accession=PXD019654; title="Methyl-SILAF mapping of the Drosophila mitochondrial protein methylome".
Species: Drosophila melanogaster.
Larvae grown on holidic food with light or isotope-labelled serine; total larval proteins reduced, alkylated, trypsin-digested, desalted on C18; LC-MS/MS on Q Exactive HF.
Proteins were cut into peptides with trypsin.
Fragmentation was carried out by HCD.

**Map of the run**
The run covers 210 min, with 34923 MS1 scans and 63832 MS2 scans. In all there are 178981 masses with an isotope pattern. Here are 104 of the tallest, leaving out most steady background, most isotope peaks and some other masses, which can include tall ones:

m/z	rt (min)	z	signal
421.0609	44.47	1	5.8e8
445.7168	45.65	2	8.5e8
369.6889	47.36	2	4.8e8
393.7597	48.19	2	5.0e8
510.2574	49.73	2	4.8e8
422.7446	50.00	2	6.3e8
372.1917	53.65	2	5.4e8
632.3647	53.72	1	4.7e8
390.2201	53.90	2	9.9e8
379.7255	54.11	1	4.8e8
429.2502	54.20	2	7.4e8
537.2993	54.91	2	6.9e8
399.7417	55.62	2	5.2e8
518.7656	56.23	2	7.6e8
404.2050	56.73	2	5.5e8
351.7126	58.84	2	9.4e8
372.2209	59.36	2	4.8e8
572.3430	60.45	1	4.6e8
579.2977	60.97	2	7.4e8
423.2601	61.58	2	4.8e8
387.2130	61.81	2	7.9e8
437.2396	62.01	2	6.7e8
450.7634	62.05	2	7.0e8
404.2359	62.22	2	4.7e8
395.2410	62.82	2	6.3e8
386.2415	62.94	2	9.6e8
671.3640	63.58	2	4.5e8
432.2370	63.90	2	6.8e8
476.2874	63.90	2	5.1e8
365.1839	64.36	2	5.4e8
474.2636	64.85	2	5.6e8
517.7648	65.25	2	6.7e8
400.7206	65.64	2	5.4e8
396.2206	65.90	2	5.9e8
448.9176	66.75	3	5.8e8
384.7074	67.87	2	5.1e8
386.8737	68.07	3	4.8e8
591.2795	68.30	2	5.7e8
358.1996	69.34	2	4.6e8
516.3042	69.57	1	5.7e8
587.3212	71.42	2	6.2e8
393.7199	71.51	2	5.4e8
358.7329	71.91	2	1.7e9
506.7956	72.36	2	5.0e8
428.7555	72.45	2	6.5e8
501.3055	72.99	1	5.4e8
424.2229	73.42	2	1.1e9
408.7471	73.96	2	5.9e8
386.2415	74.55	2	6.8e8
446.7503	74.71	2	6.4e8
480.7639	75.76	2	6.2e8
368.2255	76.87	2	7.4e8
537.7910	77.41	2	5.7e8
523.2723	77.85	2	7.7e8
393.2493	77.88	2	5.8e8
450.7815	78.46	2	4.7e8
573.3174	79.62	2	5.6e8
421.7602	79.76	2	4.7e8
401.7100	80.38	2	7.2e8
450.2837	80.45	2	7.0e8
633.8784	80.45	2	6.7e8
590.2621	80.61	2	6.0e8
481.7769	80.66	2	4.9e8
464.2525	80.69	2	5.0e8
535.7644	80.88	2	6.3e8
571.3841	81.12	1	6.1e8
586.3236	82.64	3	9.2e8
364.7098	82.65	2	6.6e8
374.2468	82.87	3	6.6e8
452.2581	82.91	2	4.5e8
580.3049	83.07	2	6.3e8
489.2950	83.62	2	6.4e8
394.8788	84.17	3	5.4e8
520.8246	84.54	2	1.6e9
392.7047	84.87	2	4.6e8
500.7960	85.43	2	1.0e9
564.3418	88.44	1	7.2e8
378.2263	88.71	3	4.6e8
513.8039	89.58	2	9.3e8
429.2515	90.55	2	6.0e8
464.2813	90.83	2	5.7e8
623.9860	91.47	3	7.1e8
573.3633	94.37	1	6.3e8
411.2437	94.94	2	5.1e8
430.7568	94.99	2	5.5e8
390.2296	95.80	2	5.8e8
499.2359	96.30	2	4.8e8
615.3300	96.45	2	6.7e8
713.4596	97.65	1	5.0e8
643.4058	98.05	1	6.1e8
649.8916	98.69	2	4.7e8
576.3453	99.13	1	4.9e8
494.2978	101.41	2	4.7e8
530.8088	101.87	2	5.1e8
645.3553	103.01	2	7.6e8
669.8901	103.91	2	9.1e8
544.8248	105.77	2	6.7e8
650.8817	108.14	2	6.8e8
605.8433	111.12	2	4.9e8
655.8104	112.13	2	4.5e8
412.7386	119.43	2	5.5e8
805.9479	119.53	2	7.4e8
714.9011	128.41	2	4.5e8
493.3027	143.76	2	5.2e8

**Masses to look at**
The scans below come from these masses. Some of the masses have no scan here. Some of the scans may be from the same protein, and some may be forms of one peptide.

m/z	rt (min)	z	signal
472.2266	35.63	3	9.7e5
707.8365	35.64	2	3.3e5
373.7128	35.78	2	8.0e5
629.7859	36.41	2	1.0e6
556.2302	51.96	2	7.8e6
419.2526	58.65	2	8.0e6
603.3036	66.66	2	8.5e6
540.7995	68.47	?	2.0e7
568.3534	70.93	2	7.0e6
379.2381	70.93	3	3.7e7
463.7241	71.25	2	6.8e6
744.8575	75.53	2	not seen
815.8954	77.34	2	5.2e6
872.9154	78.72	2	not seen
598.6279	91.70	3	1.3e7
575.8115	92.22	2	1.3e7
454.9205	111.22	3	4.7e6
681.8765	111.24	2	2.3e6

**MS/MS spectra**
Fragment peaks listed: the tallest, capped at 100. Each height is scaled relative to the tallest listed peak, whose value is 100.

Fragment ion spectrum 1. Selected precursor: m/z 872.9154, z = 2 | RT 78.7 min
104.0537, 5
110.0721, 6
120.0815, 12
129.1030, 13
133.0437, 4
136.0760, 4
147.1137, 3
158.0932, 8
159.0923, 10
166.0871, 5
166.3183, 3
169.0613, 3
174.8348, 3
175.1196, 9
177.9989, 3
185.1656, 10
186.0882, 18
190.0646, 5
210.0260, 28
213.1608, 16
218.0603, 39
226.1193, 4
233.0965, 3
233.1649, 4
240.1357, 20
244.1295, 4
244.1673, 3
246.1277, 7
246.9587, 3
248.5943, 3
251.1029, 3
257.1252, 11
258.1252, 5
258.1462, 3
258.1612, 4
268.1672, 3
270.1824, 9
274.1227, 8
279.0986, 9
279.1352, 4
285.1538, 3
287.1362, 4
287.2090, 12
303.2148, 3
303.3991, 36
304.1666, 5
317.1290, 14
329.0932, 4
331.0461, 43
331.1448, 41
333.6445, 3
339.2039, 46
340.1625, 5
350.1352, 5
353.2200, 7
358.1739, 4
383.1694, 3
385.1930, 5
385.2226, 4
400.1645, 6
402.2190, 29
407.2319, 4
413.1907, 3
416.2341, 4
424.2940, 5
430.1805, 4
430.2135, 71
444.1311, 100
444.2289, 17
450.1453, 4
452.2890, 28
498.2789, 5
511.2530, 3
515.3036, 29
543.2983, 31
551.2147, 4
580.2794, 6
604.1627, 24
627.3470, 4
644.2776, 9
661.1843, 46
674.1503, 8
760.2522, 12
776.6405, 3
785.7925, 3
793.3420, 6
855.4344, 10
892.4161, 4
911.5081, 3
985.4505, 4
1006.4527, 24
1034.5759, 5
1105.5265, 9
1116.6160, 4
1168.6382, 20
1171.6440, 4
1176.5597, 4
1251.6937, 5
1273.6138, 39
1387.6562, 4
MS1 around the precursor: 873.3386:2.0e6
Annotated peaks:
| m/z | ion |
|---|---|
| 147.1137 | y1 |
| 551.2147 | y4 |
| 793.3420 | y6 |
| 892.4161 | y7 |
| 1006.4527 | y9 |
| 1105.5265 | y10 |
| 1176.5597 | y11 |
| 1273.6138 | y12 |
| 1387.6562 | y13 |
| 186.0882 | b2 |
| 257.1252 | b3 |
| 358.1739 | b4 |
| 129.1030 | y1-H2O |
| 258.1462 | y2-H2O |
| 169.0613 | b2-NH3 |
| 340.1625 | b4-H2O |
| 158.0932 | a2 |
| 133.0437 | C(cam) immonium |
Candidate sequences: {"NAATNPAVGGVLEC[Carbamidomethyl]DEK": "90%"}

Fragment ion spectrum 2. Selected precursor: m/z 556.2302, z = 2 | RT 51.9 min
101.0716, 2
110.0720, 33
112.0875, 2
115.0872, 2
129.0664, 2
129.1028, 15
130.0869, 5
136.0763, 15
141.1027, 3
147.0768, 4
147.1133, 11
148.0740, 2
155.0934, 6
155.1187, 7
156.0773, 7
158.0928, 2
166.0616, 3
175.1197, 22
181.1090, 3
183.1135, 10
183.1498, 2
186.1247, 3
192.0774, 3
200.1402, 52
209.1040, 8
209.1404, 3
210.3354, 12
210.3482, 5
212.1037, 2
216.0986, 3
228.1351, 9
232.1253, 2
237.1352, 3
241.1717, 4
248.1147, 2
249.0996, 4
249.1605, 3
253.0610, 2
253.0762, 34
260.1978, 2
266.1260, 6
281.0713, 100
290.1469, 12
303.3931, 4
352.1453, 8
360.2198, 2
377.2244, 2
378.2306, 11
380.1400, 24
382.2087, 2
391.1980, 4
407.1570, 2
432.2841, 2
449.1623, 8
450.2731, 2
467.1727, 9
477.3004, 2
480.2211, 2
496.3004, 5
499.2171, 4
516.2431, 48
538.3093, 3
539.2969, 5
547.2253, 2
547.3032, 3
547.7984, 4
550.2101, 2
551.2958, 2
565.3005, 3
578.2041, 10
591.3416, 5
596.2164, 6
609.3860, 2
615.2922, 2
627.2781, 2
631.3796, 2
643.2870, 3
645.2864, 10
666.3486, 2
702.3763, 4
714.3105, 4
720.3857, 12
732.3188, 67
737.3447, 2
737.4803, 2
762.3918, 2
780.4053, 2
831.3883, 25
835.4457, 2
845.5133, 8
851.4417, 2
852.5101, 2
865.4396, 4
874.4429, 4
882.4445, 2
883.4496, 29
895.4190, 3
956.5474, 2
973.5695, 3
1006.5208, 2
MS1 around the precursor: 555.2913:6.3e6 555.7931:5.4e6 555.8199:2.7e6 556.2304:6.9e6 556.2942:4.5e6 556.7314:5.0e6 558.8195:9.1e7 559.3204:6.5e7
Annotated peaks:
| m/z | ion |
|---|---|
| 175.1197 | y1 |
| 290.1469 | y2 |
| 516.2431 | y4 |
| 645.2864 | y5 |
| 732.3188 | y6 |
| 831.3883 | y7 |
| 281.0713 | b2 |
| 380.1400 | b3 |
| 467.1727 | b4 |
| 596.2164 | b5 |
| 158.0928 | y1-NH3 |
| 499.2171 | y4-NH3 |
| 627.2781 | y5-H2O |
| 714.3105 | y6-H2O |
| 449.1623 | b4-H2O |
| 578.2041 | b5-H2O |
| 253.0762 | a2 |
| 352.1453 | a3 |
| 547.2253 | precursor-H2O++ |
| 209.1404 | internal HV-CO |
| 237.1352 | internal HV |
| 110.0720 | H immonium |
| 112.0875 | R-NH3 immonium |
Candidate sequences: {"C[Pyro-carbamidomethyl]HVSEPEDR": "75%"}

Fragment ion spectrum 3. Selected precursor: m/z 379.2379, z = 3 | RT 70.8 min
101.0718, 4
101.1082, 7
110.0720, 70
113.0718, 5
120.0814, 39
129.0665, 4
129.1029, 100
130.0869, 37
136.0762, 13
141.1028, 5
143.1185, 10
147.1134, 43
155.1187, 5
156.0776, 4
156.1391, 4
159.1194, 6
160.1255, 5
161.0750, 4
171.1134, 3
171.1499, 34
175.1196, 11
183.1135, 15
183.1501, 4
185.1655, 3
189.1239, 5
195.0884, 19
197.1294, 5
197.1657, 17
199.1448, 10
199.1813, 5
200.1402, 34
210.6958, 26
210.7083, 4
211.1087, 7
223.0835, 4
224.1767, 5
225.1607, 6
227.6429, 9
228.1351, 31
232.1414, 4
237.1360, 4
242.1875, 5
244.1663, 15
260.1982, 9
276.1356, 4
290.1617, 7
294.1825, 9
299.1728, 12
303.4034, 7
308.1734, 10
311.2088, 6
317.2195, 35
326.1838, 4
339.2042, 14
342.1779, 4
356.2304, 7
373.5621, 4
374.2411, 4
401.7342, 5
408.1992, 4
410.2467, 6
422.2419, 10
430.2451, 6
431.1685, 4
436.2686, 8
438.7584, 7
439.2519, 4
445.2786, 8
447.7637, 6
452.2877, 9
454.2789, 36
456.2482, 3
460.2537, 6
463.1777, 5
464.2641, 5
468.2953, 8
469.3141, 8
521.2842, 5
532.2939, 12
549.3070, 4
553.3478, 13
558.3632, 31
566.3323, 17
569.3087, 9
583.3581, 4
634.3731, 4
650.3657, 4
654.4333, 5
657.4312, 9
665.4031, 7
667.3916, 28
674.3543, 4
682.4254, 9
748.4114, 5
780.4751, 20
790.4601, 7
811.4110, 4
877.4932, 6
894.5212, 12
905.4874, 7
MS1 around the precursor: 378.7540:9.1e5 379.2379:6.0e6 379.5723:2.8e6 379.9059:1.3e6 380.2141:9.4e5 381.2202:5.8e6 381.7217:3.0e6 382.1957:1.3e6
Annotated peaks:
| m/z | ion |
|---|---|
| 147.1134 | y1 |
| 260.1982 | y2 |
| 317.2195 | y3 |
| 454.2789 | y4 |
| 227.6429 | y4++ |
| 553.3478 | y5 |
| 667.3916 | y6 |
| 780.4751 | y7 |
| 894.5212 | y8 |
| 447.7637 | y8++ |
| 242.1875 | b2 |
| 356.2304 | b3 |
| 469.3141 | b4 |
| 583.3581 | b5 |
| 682.4254 | b6 |
| 410.2467 | b7++ |
| 438.7584 | b8++ |
| 129.1029 | y1-H2O |
| 130.0869 | y1-NH3 |
| 436.2686 | y4-H2O |
| 650.3657 | y6-NH3 |
| 877.4932 | y8-NH3 |
| 439.2519 | y8-NH3++ |
| 224.1767 | b2-H2O |
| 225.1607 | b2-NH3 |
| 339.2042 | b3-NH3 |
| 452.2877 | b4-NH3 |
| 566.3323 | b5-NH3 |
| 665.4031 | b6-NH3 |
| 401.7342 | b7-NH3++ |
| 430.2451 | b8-NH3++ |
| 101.1082 | a1 |
| 654.4333 | a6 |
| 373.5621 | precursor-NH3+++ |
| 308.1734 | internal HGL |
| 342.1779 | internal NLN |
| 408.1992 | internal NVHG |
| 464.2641 | internal LNVH |
| 110.0720 | H immonium |
Candidate sequences: {"KLNLNVHGLK": "99%"}

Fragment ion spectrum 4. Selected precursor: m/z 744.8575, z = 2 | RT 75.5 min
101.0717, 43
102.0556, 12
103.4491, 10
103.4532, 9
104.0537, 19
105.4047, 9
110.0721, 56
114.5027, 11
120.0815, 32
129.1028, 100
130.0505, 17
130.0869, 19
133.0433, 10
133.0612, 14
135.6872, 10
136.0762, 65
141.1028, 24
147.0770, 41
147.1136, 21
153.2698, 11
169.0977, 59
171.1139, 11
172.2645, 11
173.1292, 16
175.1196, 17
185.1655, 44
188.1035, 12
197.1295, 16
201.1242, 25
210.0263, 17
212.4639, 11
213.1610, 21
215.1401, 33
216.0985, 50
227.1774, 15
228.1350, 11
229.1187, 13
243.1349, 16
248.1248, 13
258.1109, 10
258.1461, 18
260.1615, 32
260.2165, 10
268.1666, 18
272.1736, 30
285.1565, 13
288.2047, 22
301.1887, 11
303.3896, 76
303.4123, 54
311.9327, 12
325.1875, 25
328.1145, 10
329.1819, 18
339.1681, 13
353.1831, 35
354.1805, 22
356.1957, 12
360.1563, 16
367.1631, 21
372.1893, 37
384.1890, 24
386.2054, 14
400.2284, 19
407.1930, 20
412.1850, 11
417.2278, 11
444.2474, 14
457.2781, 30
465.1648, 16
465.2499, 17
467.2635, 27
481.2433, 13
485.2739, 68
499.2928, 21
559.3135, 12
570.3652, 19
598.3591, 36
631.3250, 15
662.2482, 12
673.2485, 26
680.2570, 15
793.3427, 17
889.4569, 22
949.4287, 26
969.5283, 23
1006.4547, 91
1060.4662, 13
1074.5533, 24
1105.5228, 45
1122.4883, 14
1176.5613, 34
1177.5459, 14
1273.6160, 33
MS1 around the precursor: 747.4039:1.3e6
Relative to scan 1, the neutral mass is about 256.12 Da lighter. Recurring here: that scan's y1, y6, y9, y10, y11 and y12.
Annotated peaks:
| m/z | ion |
|---|---|
| 147.1136 | y1 |
| 680.2570 | y5 |
| 793.3427 | y6 |
| 949.4287 | y8 |
| 1006.4547 | y9 |
| 1105.5228 | y10 |
| 1176.5613 | y11 |
| 1273.6160 | y12 |
| 216.0985 | b2 |
| 384.1890 | b4 |
| 129.1028 | y1-H2O |
| 130.0869 | y1-NH3 |
| 258.1461 | y2-H2O |
| 662.2482 | y5-H2O |
| 367.1631 | b4-NH3 |
| 465.2499 | b5-H2O |
| 188.1035 | a2 |
| 285.1565 | a3 |
| 356.1957 | a4 |
| 228.1350 | internal AVG |
| 268.1666 | internal PAV |
| 325.1875 | internal PAVG |
| 102.0556 | E immonium |
| 133.0433 | C(cam) immonium |
Candidate sequences: {"TNPAVGGVLEC[Carbamidomethyl]DEK": "99%"}

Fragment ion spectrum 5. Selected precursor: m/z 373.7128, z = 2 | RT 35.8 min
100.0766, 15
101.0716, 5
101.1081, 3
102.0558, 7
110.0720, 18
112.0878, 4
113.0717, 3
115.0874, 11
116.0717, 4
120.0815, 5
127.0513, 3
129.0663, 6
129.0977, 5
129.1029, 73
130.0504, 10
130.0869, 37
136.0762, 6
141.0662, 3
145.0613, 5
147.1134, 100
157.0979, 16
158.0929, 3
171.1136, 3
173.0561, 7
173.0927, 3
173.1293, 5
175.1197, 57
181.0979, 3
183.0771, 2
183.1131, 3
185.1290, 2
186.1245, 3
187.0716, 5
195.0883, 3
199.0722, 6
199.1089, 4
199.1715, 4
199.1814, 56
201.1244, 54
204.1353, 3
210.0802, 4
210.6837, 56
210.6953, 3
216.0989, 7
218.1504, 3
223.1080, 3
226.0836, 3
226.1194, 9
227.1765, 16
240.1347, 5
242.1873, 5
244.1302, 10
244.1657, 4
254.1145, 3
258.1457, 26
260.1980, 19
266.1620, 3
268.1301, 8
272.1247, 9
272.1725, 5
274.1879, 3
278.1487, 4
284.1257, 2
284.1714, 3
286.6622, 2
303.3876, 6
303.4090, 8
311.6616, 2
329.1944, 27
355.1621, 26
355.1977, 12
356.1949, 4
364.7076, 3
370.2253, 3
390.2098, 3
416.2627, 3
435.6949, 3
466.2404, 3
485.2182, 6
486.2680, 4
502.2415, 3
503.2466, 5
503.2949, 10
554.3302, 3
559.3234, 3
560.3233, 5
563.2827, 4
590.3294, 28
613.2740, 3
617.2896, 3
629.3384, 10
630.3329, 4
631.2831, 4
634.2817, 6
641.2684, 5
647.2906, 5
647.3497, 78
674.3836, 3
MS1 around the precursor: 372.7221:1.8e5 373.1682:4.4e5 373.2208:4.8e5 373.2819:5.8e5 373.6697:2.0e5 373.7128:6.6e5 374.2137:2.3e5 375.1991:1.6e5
Annotated peaks:
| m/z | ion |
|---|---|
| 175.1197 | y1 |
| 274.1879 | y2 |
| 503.2949 | y4 |
| 590.3294 | y5 |
| 647.3497 | y6 |
| 157.0979 | b2 |
| 244.1302 | b3 |
| 158.0929 | y1-NH3 |
| 486.2680 | y4-NH3 |
| 286.6622 | y5-H2O++ |
| 629.3384 | y6-H2O |
| 226.1194 | b3-H2O |
| 355.1621 | b4-NH3 |
| 129.1029 | a2 |
| 364.7076 | precursor-H2O++ |
| 101.0716 | Q immonium |
| 112.0878 | R-NH3 immonium |
Candidate sequences: {"VGSQTVR": "90%"}

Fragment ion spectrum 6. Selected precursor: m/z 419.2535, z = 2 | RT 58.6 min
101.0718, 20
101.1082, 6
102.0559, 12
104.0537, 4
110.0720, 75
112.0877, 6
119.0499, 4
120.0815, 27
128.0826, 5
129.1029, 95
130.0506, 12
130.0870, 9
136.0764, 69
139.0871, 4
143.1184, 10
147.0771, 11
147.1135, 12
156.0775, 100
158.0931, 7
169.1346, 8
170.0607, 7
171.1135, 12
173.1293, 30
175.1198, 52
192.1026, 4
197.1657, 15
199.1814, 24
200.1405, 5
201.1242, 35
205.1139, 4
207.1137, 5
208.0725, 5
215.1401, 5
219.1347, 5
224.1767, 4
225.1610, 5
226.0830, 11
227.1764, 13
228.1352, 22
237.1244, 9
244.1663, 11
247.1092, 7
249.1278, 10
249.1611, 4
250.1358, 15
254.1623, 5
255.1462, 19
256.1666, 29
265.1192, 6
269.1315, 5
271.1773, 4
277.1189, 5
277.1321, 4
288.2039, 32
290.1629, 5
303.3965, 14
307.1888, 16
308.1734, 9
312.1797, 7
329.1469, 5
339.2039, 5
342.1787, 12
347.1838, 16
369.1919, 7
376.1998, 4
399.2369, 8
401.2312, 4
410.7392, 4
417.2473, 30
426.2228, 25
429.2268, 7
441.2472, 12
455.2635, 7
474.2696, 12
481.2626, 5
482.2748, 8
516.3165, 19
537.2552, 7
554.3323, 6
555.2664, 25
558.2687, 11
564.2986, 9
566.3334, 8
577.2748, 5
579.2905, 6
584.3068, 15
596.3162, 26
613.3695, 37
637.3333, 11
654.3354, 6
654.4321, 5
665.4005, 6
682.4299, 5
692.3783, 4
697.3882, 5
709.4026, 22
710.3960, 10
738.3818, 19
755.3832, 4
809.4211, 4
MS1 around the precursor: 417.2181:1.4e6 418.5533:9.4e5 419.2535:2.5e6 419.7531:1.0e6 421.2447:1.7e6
Against scan 3, this peptide measures about 298.20 Da lighter. Shared peaks include that scan's b6. Moved by the same mass: scan 3's y4 to 156.0775 (y1 here), y5 to 255.1462 (y2 here), y6 to 369.1919 (y3 here), y7 to 482.2748 (y4 here), y8 to 596.3162 (y5 here).
Annotated peaks:
| m/z | ion |
|---|---|
| 156.0775 | y1 |
| 255.1462 | y2 |
| 369.1919 | y3 |
| 482.2748 | y4 |
| 596.3162 | y5 |
| 709.4026 | y6 |
| 682.4299 | b6 |
| 579.2905 | y5-NH3 |
| 692.3783 | y6-NH3 |
| 224.1767 | b2-H2O |
| 225.1610 | b2-NH3 |
| 339.2039 | b3-NH3 |
| 566.3334 | b5-NH3 |
| 665.4005 | b6-NH3 |
| 101.1082 | a1 |
| 654.4321 | a6 |
| 410.7392 | precursor-NH3++ |
| 342.1787 | internal NLN |
| 441.2472 | internal NLNV |
| 455.2635 | internal LNLN |
| 110.0720 | H immonium |
Candidate sequences: {"KLNLNVH": "99%"}

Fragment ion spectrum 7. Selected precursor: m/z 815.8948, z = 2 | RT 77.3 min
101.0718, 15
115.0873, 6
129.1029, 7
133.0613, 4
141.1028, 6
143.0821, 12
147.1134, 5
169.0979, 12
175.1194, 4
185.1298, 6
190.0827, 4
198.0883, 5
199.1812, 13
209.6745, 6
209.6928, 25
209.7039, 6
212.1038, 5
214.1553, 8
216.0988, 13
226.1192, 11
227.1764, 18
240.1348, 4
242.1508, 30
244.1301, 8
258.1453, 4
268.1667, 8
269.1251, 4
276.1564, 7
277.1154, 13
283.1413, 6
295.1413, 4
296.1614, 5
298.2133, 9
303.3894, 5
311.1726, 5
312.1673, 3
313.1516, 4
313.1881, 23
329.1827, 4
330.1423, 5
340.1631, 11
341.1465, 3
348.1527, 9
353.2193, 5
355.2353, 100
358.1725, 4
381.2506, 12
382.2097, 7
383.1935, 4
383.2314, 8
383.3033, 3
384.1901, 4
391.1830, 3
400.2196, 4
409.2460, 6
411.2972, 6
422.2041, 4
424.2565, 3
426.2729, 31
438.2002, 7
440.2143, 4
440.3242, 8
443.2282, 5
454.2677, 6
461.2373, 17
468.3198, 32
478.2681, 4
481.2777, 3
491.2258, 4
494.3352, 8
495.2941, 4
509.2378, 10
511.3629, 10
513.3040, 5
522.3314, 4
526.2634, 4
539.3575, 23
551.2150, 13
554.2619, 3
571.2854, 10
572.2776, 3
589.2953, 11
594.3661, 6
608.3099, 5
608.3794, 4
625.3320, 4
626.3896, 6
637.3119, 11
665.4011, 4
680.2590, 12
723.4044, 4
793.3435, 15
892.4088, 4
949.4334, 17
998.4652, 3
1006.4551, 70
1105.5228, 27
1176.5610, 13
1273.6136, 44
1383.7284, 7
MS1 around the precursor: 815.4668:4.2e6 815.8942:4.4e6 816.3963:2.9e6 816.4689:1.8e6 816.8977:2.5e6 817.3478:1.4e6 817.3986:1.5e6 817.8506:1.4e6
Relative to scan 1, this peptide measures about 114.04 Da lighter. The peaks in common include scan 1's y1, y4, y6, y7, y9, y10, y11 and y12. Shifted by that mass: scan 1's b3 to 143.0821 (b2 here), b4 to 244.1301 (b3 here).
Annotated peaks:
| m/z | ion |
|---|---|
| 147.1134 | y1 |
| 276.1564 | y2 |
| 391.1830 | y3 |
| 551.2150 | y4 |
| 680.2590 | y5 |
| 793.3435 | y6 |
| 892.4088 | y7 |
| 949.4334 | y8 |
| 1006.4551 | y9 |
| 1105.5228 | y10 |
| 1176.5610 | y11 |
| 1273.6136 | y12 |
| 637.3119 | y12++ |
| 143.0821 | b2 |
| 244.1301 | b3 |
| 358.1725 | b4 |
| 526.2634 | b6 |
| 625.3320 | b7 |
| 129.1029 | y1-H2O |
| 258.1453 | y2-H2O |
| 226.1192 | b3-H2O |
| 340.1631 | b4-H2O |
| 341.1465 | b4-NH3 |
| 438.2002 | b5-NH3 |
| 509.2378 | b6-NH3 |
| 608.3099 | b7-NH3 |
| 115.0873 | a2 |
| 268.1667 | internal PAV |
| 283.1413 | internal NPA |
| 295.1413 | internal TNP-H2O |
| 313.1516 | internal TNP |
| 313.1881 | internal VGGV |
| 382.2097 | internal NPAV |
| 384.1901 | internal ATNP |
| 481.2777 | internal PAVGGV |
Candidate sequences: {"AATNPAVGGVLEC[Carbamidomethyl]DEK": "99%"}

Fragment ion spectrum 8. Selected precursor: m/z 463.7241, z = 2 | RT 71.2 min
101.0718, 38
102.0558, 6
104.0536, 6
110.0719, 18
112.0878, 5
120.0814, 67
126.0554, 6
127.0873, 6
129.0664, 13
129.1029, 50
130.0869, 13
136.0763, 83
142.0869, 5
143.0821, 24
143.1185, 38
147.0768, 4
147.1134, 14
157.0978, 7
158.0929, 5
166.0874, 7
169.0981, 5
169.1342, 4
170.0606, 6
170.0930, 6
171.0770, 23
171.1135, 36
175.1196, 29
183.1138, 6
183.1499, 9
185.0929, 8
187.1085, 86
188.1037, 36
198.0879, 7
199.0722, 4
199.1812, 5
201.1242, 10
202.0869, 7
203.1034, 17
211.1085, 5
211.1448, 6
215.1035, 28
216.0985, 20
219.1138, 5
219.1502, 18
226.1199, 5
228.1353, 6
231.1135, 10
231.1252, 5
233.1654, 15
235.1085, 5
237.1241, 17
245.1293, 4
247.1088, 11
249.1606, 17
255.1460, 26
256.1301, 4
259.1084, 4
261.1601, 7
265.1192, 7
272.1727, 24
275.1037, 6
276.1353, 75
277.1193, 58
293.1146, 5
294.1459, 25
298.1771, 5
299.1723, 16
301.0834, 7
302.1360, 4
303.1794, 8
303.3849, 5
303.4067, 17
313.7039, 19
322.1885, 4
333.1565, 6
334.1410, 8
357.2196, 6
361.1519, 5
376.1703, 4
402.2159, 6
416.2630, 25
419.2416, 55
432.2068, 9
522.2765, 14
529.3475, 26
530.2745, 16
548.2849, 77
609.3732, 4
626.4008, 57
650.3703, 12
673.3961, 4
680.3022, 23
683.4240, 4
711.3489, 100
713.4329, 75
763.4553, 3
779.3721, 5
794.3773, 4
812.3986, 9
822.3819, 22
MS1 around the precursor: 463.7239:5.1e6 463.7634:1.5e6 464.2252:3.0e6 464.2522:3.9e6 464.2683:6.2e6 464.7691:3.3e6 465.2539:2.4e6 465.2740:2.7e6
Annotated peaks:
| m/z | ion |
|---|---|
| 175.1196 | y1 |
| 272.1727 | y2 |
| 419.2416 | y3 |
| 548.2849 | y4 |
| 711.3489 | y5 |
| 812.3986 | y6 |
| 216.0985 | b2 |
| 158.0929 | y1-NH3 |
| 255.1460 | y2-NH3 |
| 402.2159 | y3-NH3 |
| 530.2745 | y4-H2O |
| 198.0879 | b2-H2O |
| 199.0722 | b2-NH3 |
| 361.1519 | b3-H2O |
| 188.1037 | a2 |
| 102.0558 | E immonium |
| 112.0878 | R-NH3 immonium |
| 120.0814 | F immonium |
| 136.0763 | Y immonium |
Candidate sequences: {"NTYEFPR": "99%"}

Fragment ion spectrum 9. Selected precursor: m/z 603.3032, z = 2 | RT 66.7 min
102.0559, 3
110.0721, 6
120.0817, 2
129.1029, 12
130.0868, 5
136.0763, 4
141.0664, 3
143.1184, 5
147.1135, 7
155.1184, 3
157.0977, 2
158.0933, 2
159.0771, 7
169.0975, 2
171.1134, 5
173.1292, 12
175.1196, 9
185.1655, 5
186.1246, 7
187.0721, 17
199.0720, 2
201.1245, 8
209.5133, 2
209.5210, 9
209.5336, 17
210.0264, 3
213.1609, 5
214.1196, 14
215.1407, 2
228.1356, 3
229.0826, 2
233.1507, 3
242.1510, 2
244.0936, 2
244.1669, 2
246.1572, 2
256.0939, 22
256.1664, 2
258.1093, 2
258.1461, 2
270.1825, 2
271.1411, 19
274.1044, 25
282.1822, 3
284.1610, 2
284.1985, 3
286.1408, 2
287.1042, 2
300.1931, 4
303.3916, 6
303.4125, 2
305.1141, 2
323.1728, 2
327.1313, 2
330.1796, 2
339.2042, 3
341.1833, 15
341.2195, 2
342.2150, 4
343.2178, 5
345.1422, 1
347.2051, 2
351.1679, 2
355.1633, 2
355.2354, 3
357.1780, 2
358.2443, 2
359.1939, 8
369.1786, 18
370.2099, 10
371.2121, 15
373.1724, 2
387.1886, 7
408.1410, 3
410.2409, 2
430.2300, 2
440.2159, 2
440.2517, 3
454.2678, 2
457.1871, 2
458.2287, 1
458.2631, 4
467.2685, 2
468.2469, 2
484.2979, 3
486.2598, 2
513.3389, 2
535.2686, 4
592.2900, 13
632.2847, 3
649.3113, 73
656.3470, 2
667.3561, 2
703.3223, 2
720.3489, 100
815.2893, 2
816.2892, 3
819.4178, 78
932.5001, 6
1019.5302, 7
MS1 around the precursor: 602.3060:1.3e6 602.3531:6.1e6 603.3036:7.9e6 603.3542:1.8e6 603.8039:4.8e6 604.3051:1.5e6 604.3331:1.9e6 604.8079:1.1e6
Annotated peaks:
| m/z | ion |
|---|---|
| 175.1196 | y1 |
| 246.1572 | y2 |
| 347.2051 | y3 |
| 535.2686 | y5 |
| 592.2900 | y6 |
| 649.3113 | y7 |
| 720.3489 | y8 |
| 819.4178 | y9 |
| 932.5001 | y10 |
| 1019.5302 | y11 |
| 187.0721 | b2 |
| 274.1044 | b3 |
| 387.1886 | b4 |
| 486.2598 | b5 |
| 158.0933 | y1-NH3 |
| 330.1796 | y3-NH3 |
| 632.2847 | y7-NH3 |
| 703.3223 | y8-NH3 |
| 256.0939 | b3-H2O |
| 369.1786 | b4-H2O |
| 468.2469 | b5-H2O |
| 159.0771 | a2 |
| 359.1939 | a4 |
| 458.2631 | a5 |
| 143.1184 | internal VA-CO |
| 171.1134 | internal VA |
| 173.1292 | internal SI-CO |
| 185.1655 | internal IV-CO |
| 201.1245 | internal SI |
| 213.1609 | internal IV |
| 228.1356 | internal VAG |
| 282.1822 | internal SIV-H2O |
| 284.1985 | internal IVA |
| 300.1931 | internal SIV |
| 341.2195 | internal IVAG |
| 102.0559 | E immonium |
Candidate sequences: {"GESIVAGGGMTAR": "99%"}

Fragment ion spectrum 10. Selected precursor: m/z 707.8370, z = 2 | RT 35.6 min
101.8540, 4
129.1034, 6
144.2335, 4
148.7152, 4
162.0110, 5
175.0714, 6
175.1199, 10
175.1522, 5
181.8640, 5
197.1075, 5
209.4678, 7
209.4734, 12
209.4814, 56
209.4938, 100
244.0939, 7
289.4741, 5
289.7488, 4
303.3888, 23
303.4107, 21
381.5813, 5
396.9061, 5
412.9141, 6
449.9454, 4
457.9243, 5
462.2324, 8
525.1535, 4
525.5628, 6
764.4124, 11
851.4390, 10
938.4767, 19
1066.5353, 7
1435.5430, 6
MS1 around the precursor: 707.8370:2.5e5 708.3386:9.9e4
Annotated peaks:
| m/z | ion |
|---|---|
| 175.1199 | y1 |
| 764.4124 | y7 |
| 851.4390 | y8 |
| 938.4767 | y9 |
| 1066.5353 | y10 |
| 175.0714 | b2 |
| 244.0939 | b3-H2O |
Candidate sequences: {"SSSSQSSTAGTMKR": "90%"}

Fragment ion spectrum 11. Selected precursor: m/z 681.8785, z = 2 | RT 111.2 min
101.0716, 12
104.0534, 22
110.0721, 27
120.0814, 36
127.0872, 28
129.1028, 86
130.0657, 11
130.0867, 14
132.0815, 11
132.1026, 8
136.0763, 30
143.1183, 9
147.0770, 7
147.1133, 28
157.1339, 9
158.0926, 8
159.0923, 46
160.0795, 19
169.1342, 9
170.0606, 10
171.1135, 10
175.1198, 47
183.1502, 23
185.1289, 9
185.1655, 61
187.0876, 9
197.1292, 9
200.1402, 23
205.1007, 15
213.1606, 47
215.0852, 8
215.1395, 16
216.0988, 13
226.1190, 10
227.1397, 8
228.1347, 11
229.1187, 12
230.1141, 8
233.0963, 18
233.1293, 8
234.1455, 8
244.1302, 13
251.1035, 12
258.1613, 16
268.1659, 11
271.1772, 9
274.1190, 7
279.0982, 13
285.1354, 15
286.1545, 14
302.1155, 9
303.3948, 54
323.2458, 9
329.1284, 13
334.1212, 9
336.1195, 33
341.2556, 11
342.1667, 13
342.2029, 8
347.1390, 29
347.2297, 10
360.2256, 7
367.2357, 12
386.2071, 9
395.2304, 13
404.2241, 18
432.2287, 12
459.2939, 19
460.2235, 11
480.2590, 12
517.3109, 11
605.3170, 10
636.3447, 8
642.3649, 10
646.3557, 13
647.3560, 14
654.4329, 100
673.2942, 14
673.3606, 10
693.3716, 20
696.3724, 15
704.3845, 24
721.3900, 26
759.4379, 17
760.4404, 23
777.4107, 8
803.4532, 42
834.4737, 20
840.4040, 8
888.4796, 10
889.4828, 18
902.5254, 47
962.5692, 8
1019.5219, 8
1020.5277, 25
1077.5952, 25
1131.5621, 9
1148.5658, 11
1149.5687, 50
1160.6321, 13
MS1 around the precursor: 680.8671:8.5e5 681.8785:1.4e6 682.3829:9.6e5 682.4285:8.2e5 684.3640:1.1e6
Annotated peaks:
| m/z | ion |
|---|---|
| 147.1133 | y1 |
| 360.2256 | y3 |
| 459.2939 | y4 |
| 721.3900 | y6 |
| 834.4737 | y7 |
| 962.5692 | y8 |
| 1077.5952 | y9 |
| 286.1545 | b2 |
| 642.3649 | b5 |
| 129.1028 | y1-H2O |
| 130.0867 | y1-NH3 |
| 258.1613 | a2 |
| 673.3606 | precursor-NH3++ |
| 120.0814 | F immonium |
| 159.0923 | W immonium |
Candidate sequences: {"VWDKIFDVNVK": "99%"}
Probably mixed in: IVEMELELGTAR/2 at m/z 680.86, with y1 175.1198, b2 213.1606, b3 342.2029, y4 404.2241, y5 517.3109, y6 646.3557, y7 759.4379, y8 888.4796, y9 1019.5219, y10 1148.5658

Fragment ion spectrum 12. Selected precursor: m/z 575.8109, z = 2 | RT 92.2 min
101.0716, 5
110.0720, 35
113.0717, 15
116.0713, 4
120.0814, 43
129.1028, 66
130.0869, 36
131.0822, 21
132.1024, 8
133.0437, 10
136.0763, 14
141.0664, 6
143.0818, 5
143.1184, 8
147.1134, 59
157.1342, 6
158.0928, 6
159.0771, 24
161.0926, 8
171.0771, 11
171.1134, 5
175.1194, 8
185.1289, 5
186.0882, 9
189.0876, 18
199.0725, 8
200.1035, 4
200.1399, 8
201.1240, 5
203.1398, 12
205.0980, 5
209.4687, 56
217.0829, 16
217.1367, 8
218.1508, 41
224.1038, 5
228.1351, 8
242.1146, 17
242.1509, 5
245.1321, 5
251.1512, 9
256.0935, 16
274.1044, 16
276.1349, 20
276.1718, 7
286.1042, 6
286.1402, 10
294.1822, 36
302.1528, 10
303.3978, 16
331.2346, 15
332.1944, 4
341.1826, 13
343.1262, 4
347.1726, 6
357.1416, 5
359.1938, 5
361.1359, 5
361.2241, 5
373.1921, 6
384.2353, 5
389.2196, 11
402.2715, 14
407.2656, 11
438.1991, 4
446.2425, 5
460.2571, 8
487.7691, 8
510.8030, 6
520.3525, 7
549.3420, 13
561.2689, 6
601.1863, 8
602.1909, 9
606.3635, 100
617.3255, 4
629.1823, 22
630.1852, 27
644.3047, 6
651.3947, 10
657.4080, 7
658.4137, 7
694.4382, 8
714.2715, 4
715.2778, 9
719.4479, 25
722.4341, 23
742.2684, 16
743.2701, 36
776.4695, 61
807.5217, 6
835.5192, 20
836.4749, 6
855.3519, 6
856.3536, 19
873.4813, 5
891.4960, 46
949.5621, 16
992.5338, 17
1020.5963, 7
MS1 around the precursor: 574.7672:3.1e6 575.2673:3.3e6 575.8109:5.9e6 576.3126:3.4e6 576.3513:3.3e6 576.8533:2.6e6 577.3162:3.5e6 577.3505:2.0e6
Annotated peaks:
| m/z | ion |
|---|---|
| 147.1134 | y1 |
| 218.1508 | y2 |
| 331.2346 | y3 |
| 402.2715 | y4 |
| 549.3420 | y5 |
| 606.3635 | y6 |
| 719.4479 | y7 |
| 776.4695 | y8 |
| 891.4960 | y9 |
| 159.0771 | b2 |
| 129.1028 | y1-H2O |
| 130.0869 | y1-NH3 |
| 200.1399 | y2-H2O |
| 201.1240 | y2-NH3 |
| 873.4813 | y9-H2O |
| 487.7691 | y10-H2O++ |
| 141.0664 | b2-H2O |
| 242.1146 | b3-H2O |
| 357.1416 | b4-H2O |
| 131.0822 | a2 |
| 228.1351 | internal GIG |
| 256.0935 | internal TDG-H2O |
| 274.1044 | internal TDG |
| 276.1349 | internal GFA |
| 286.1402 | internal DGI |
| 361.1359 | internal STDG |
| 389.2196 | internal IGFA |
| 120.0814 | F immonium |
Candidate sequences: {"ASTDGIGFAIAK": "99%"}

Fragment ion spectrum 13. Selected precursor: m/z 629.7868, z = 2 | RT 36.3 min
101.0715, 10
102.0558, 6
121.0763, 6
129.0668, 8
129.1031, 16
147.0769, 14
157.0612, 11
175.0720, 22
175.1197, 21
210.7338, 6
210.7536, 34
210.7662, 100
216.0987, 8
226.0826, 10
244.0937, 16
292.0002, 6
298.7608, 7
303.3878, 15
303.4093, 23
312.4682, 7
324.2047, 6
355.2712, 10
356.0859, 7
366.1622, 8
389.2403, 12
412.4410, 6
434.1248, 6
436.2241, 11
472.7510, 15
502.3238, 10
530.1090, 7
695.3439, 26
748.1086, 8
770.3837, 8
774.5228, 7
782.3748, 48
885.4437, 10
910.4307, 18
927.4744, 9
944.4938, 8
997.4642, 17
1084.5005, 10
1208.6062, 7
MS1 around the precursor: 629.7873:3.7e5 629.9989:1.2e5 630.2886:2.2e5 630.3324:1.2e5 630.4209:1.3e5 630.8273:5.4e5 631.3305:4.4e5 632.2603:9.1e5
Against scan 10, the neutral mass is about 156.10 Da lighter. The peaks in common include that scan's b2. Shifted by that mass: scan 10's y8 to 695.3439 (y7 here), y9 to 782.3748 (y8 here), y10 to 910.4307 (y9 here).
Annotated peaks:
| m/z | ion |
|---|---|
| 436.2241 | y4 |
| 695.3439 | y7 |
| 782.3748 | y8 |
| 910.4307 | y9 |
| 997.4642 | y10 |
| 1084.5005 | y11 |
| 175.0720 | b2 |
| 129.1031 | y1-H2O |
| 157.0612 | b2-H2O |
| 244.0937 | b3-H2O |
| 147.0769 | a2 |
| 101.0715 | Q immonium |
Candidate sequences: {"SSSSQSSTAGTMK": "99%"}

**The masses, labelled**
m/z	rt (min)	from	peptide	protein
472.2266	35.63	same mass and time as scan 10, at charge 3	SSSSQSSTAGTMKR	Dhrs4
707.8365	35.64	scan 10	SSSSQSSTAGTMKR	Dhrs4
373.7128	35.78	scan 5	VGSQTVR	GEO07745p1 (Q9VWT7)
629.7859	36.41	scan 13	SSSSQSSTAGTMK	Dhrs4
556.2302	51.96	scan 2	C[Pyro-carbamidomethyl]HVSEPEDR (uncertain)	Dhrs4, if the peptide is right
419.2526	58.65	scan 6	KLNLNVH	Dhrs4
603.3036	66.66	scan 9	GESIVAGGGMTAR	Dhrs4
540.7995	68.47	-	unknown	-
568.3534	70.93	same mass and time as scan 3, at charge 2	KLNLNVHGLK	Dhrs4
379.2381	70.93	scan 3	KLNLNVHGLK	Dhrs4
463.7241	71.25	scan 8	NTYEFPR	GEO07745p1 (Q9VWT7)
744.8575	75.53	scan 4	TNPAVGGVLEC[Carbamidomethyl]DEK	Dhrs4
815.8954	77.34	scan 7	AATNPAVGGVLEC[Carbamidomethyl]DEK	Dhrs4
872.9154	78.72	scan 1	NAATNPAVGGVLEC[Carbamidomethyl]DEK	Dhrs4
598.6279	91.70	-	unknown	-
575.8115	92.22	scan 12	ASTDGIGFAIAK	Dhrs4
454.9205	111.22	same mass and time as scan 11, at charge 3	VWDKIFDVNVK	Dhrs4
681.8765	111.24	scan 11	VWDKIFDVNVK	Dhrs4

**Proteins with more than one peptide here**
- Scans 1, 3, 4, 6, 7, 9, 10, 11, 12 and 13: 10 peptides of Dehydrogenase/reductase 4 (Dhrs4, Q9VRJ4). These scans cover residues 55-68, 78-89, 117-126, 155-182 and 304-316 of its 317 residues. Scan 2 may belong here too.
- Scans 5 and 8: 2 peptides of GEO07745p1 (BcDNA:RE41194, Q9VWT7). These scans cover residues 64-70 and 88-94 of its 163 residues.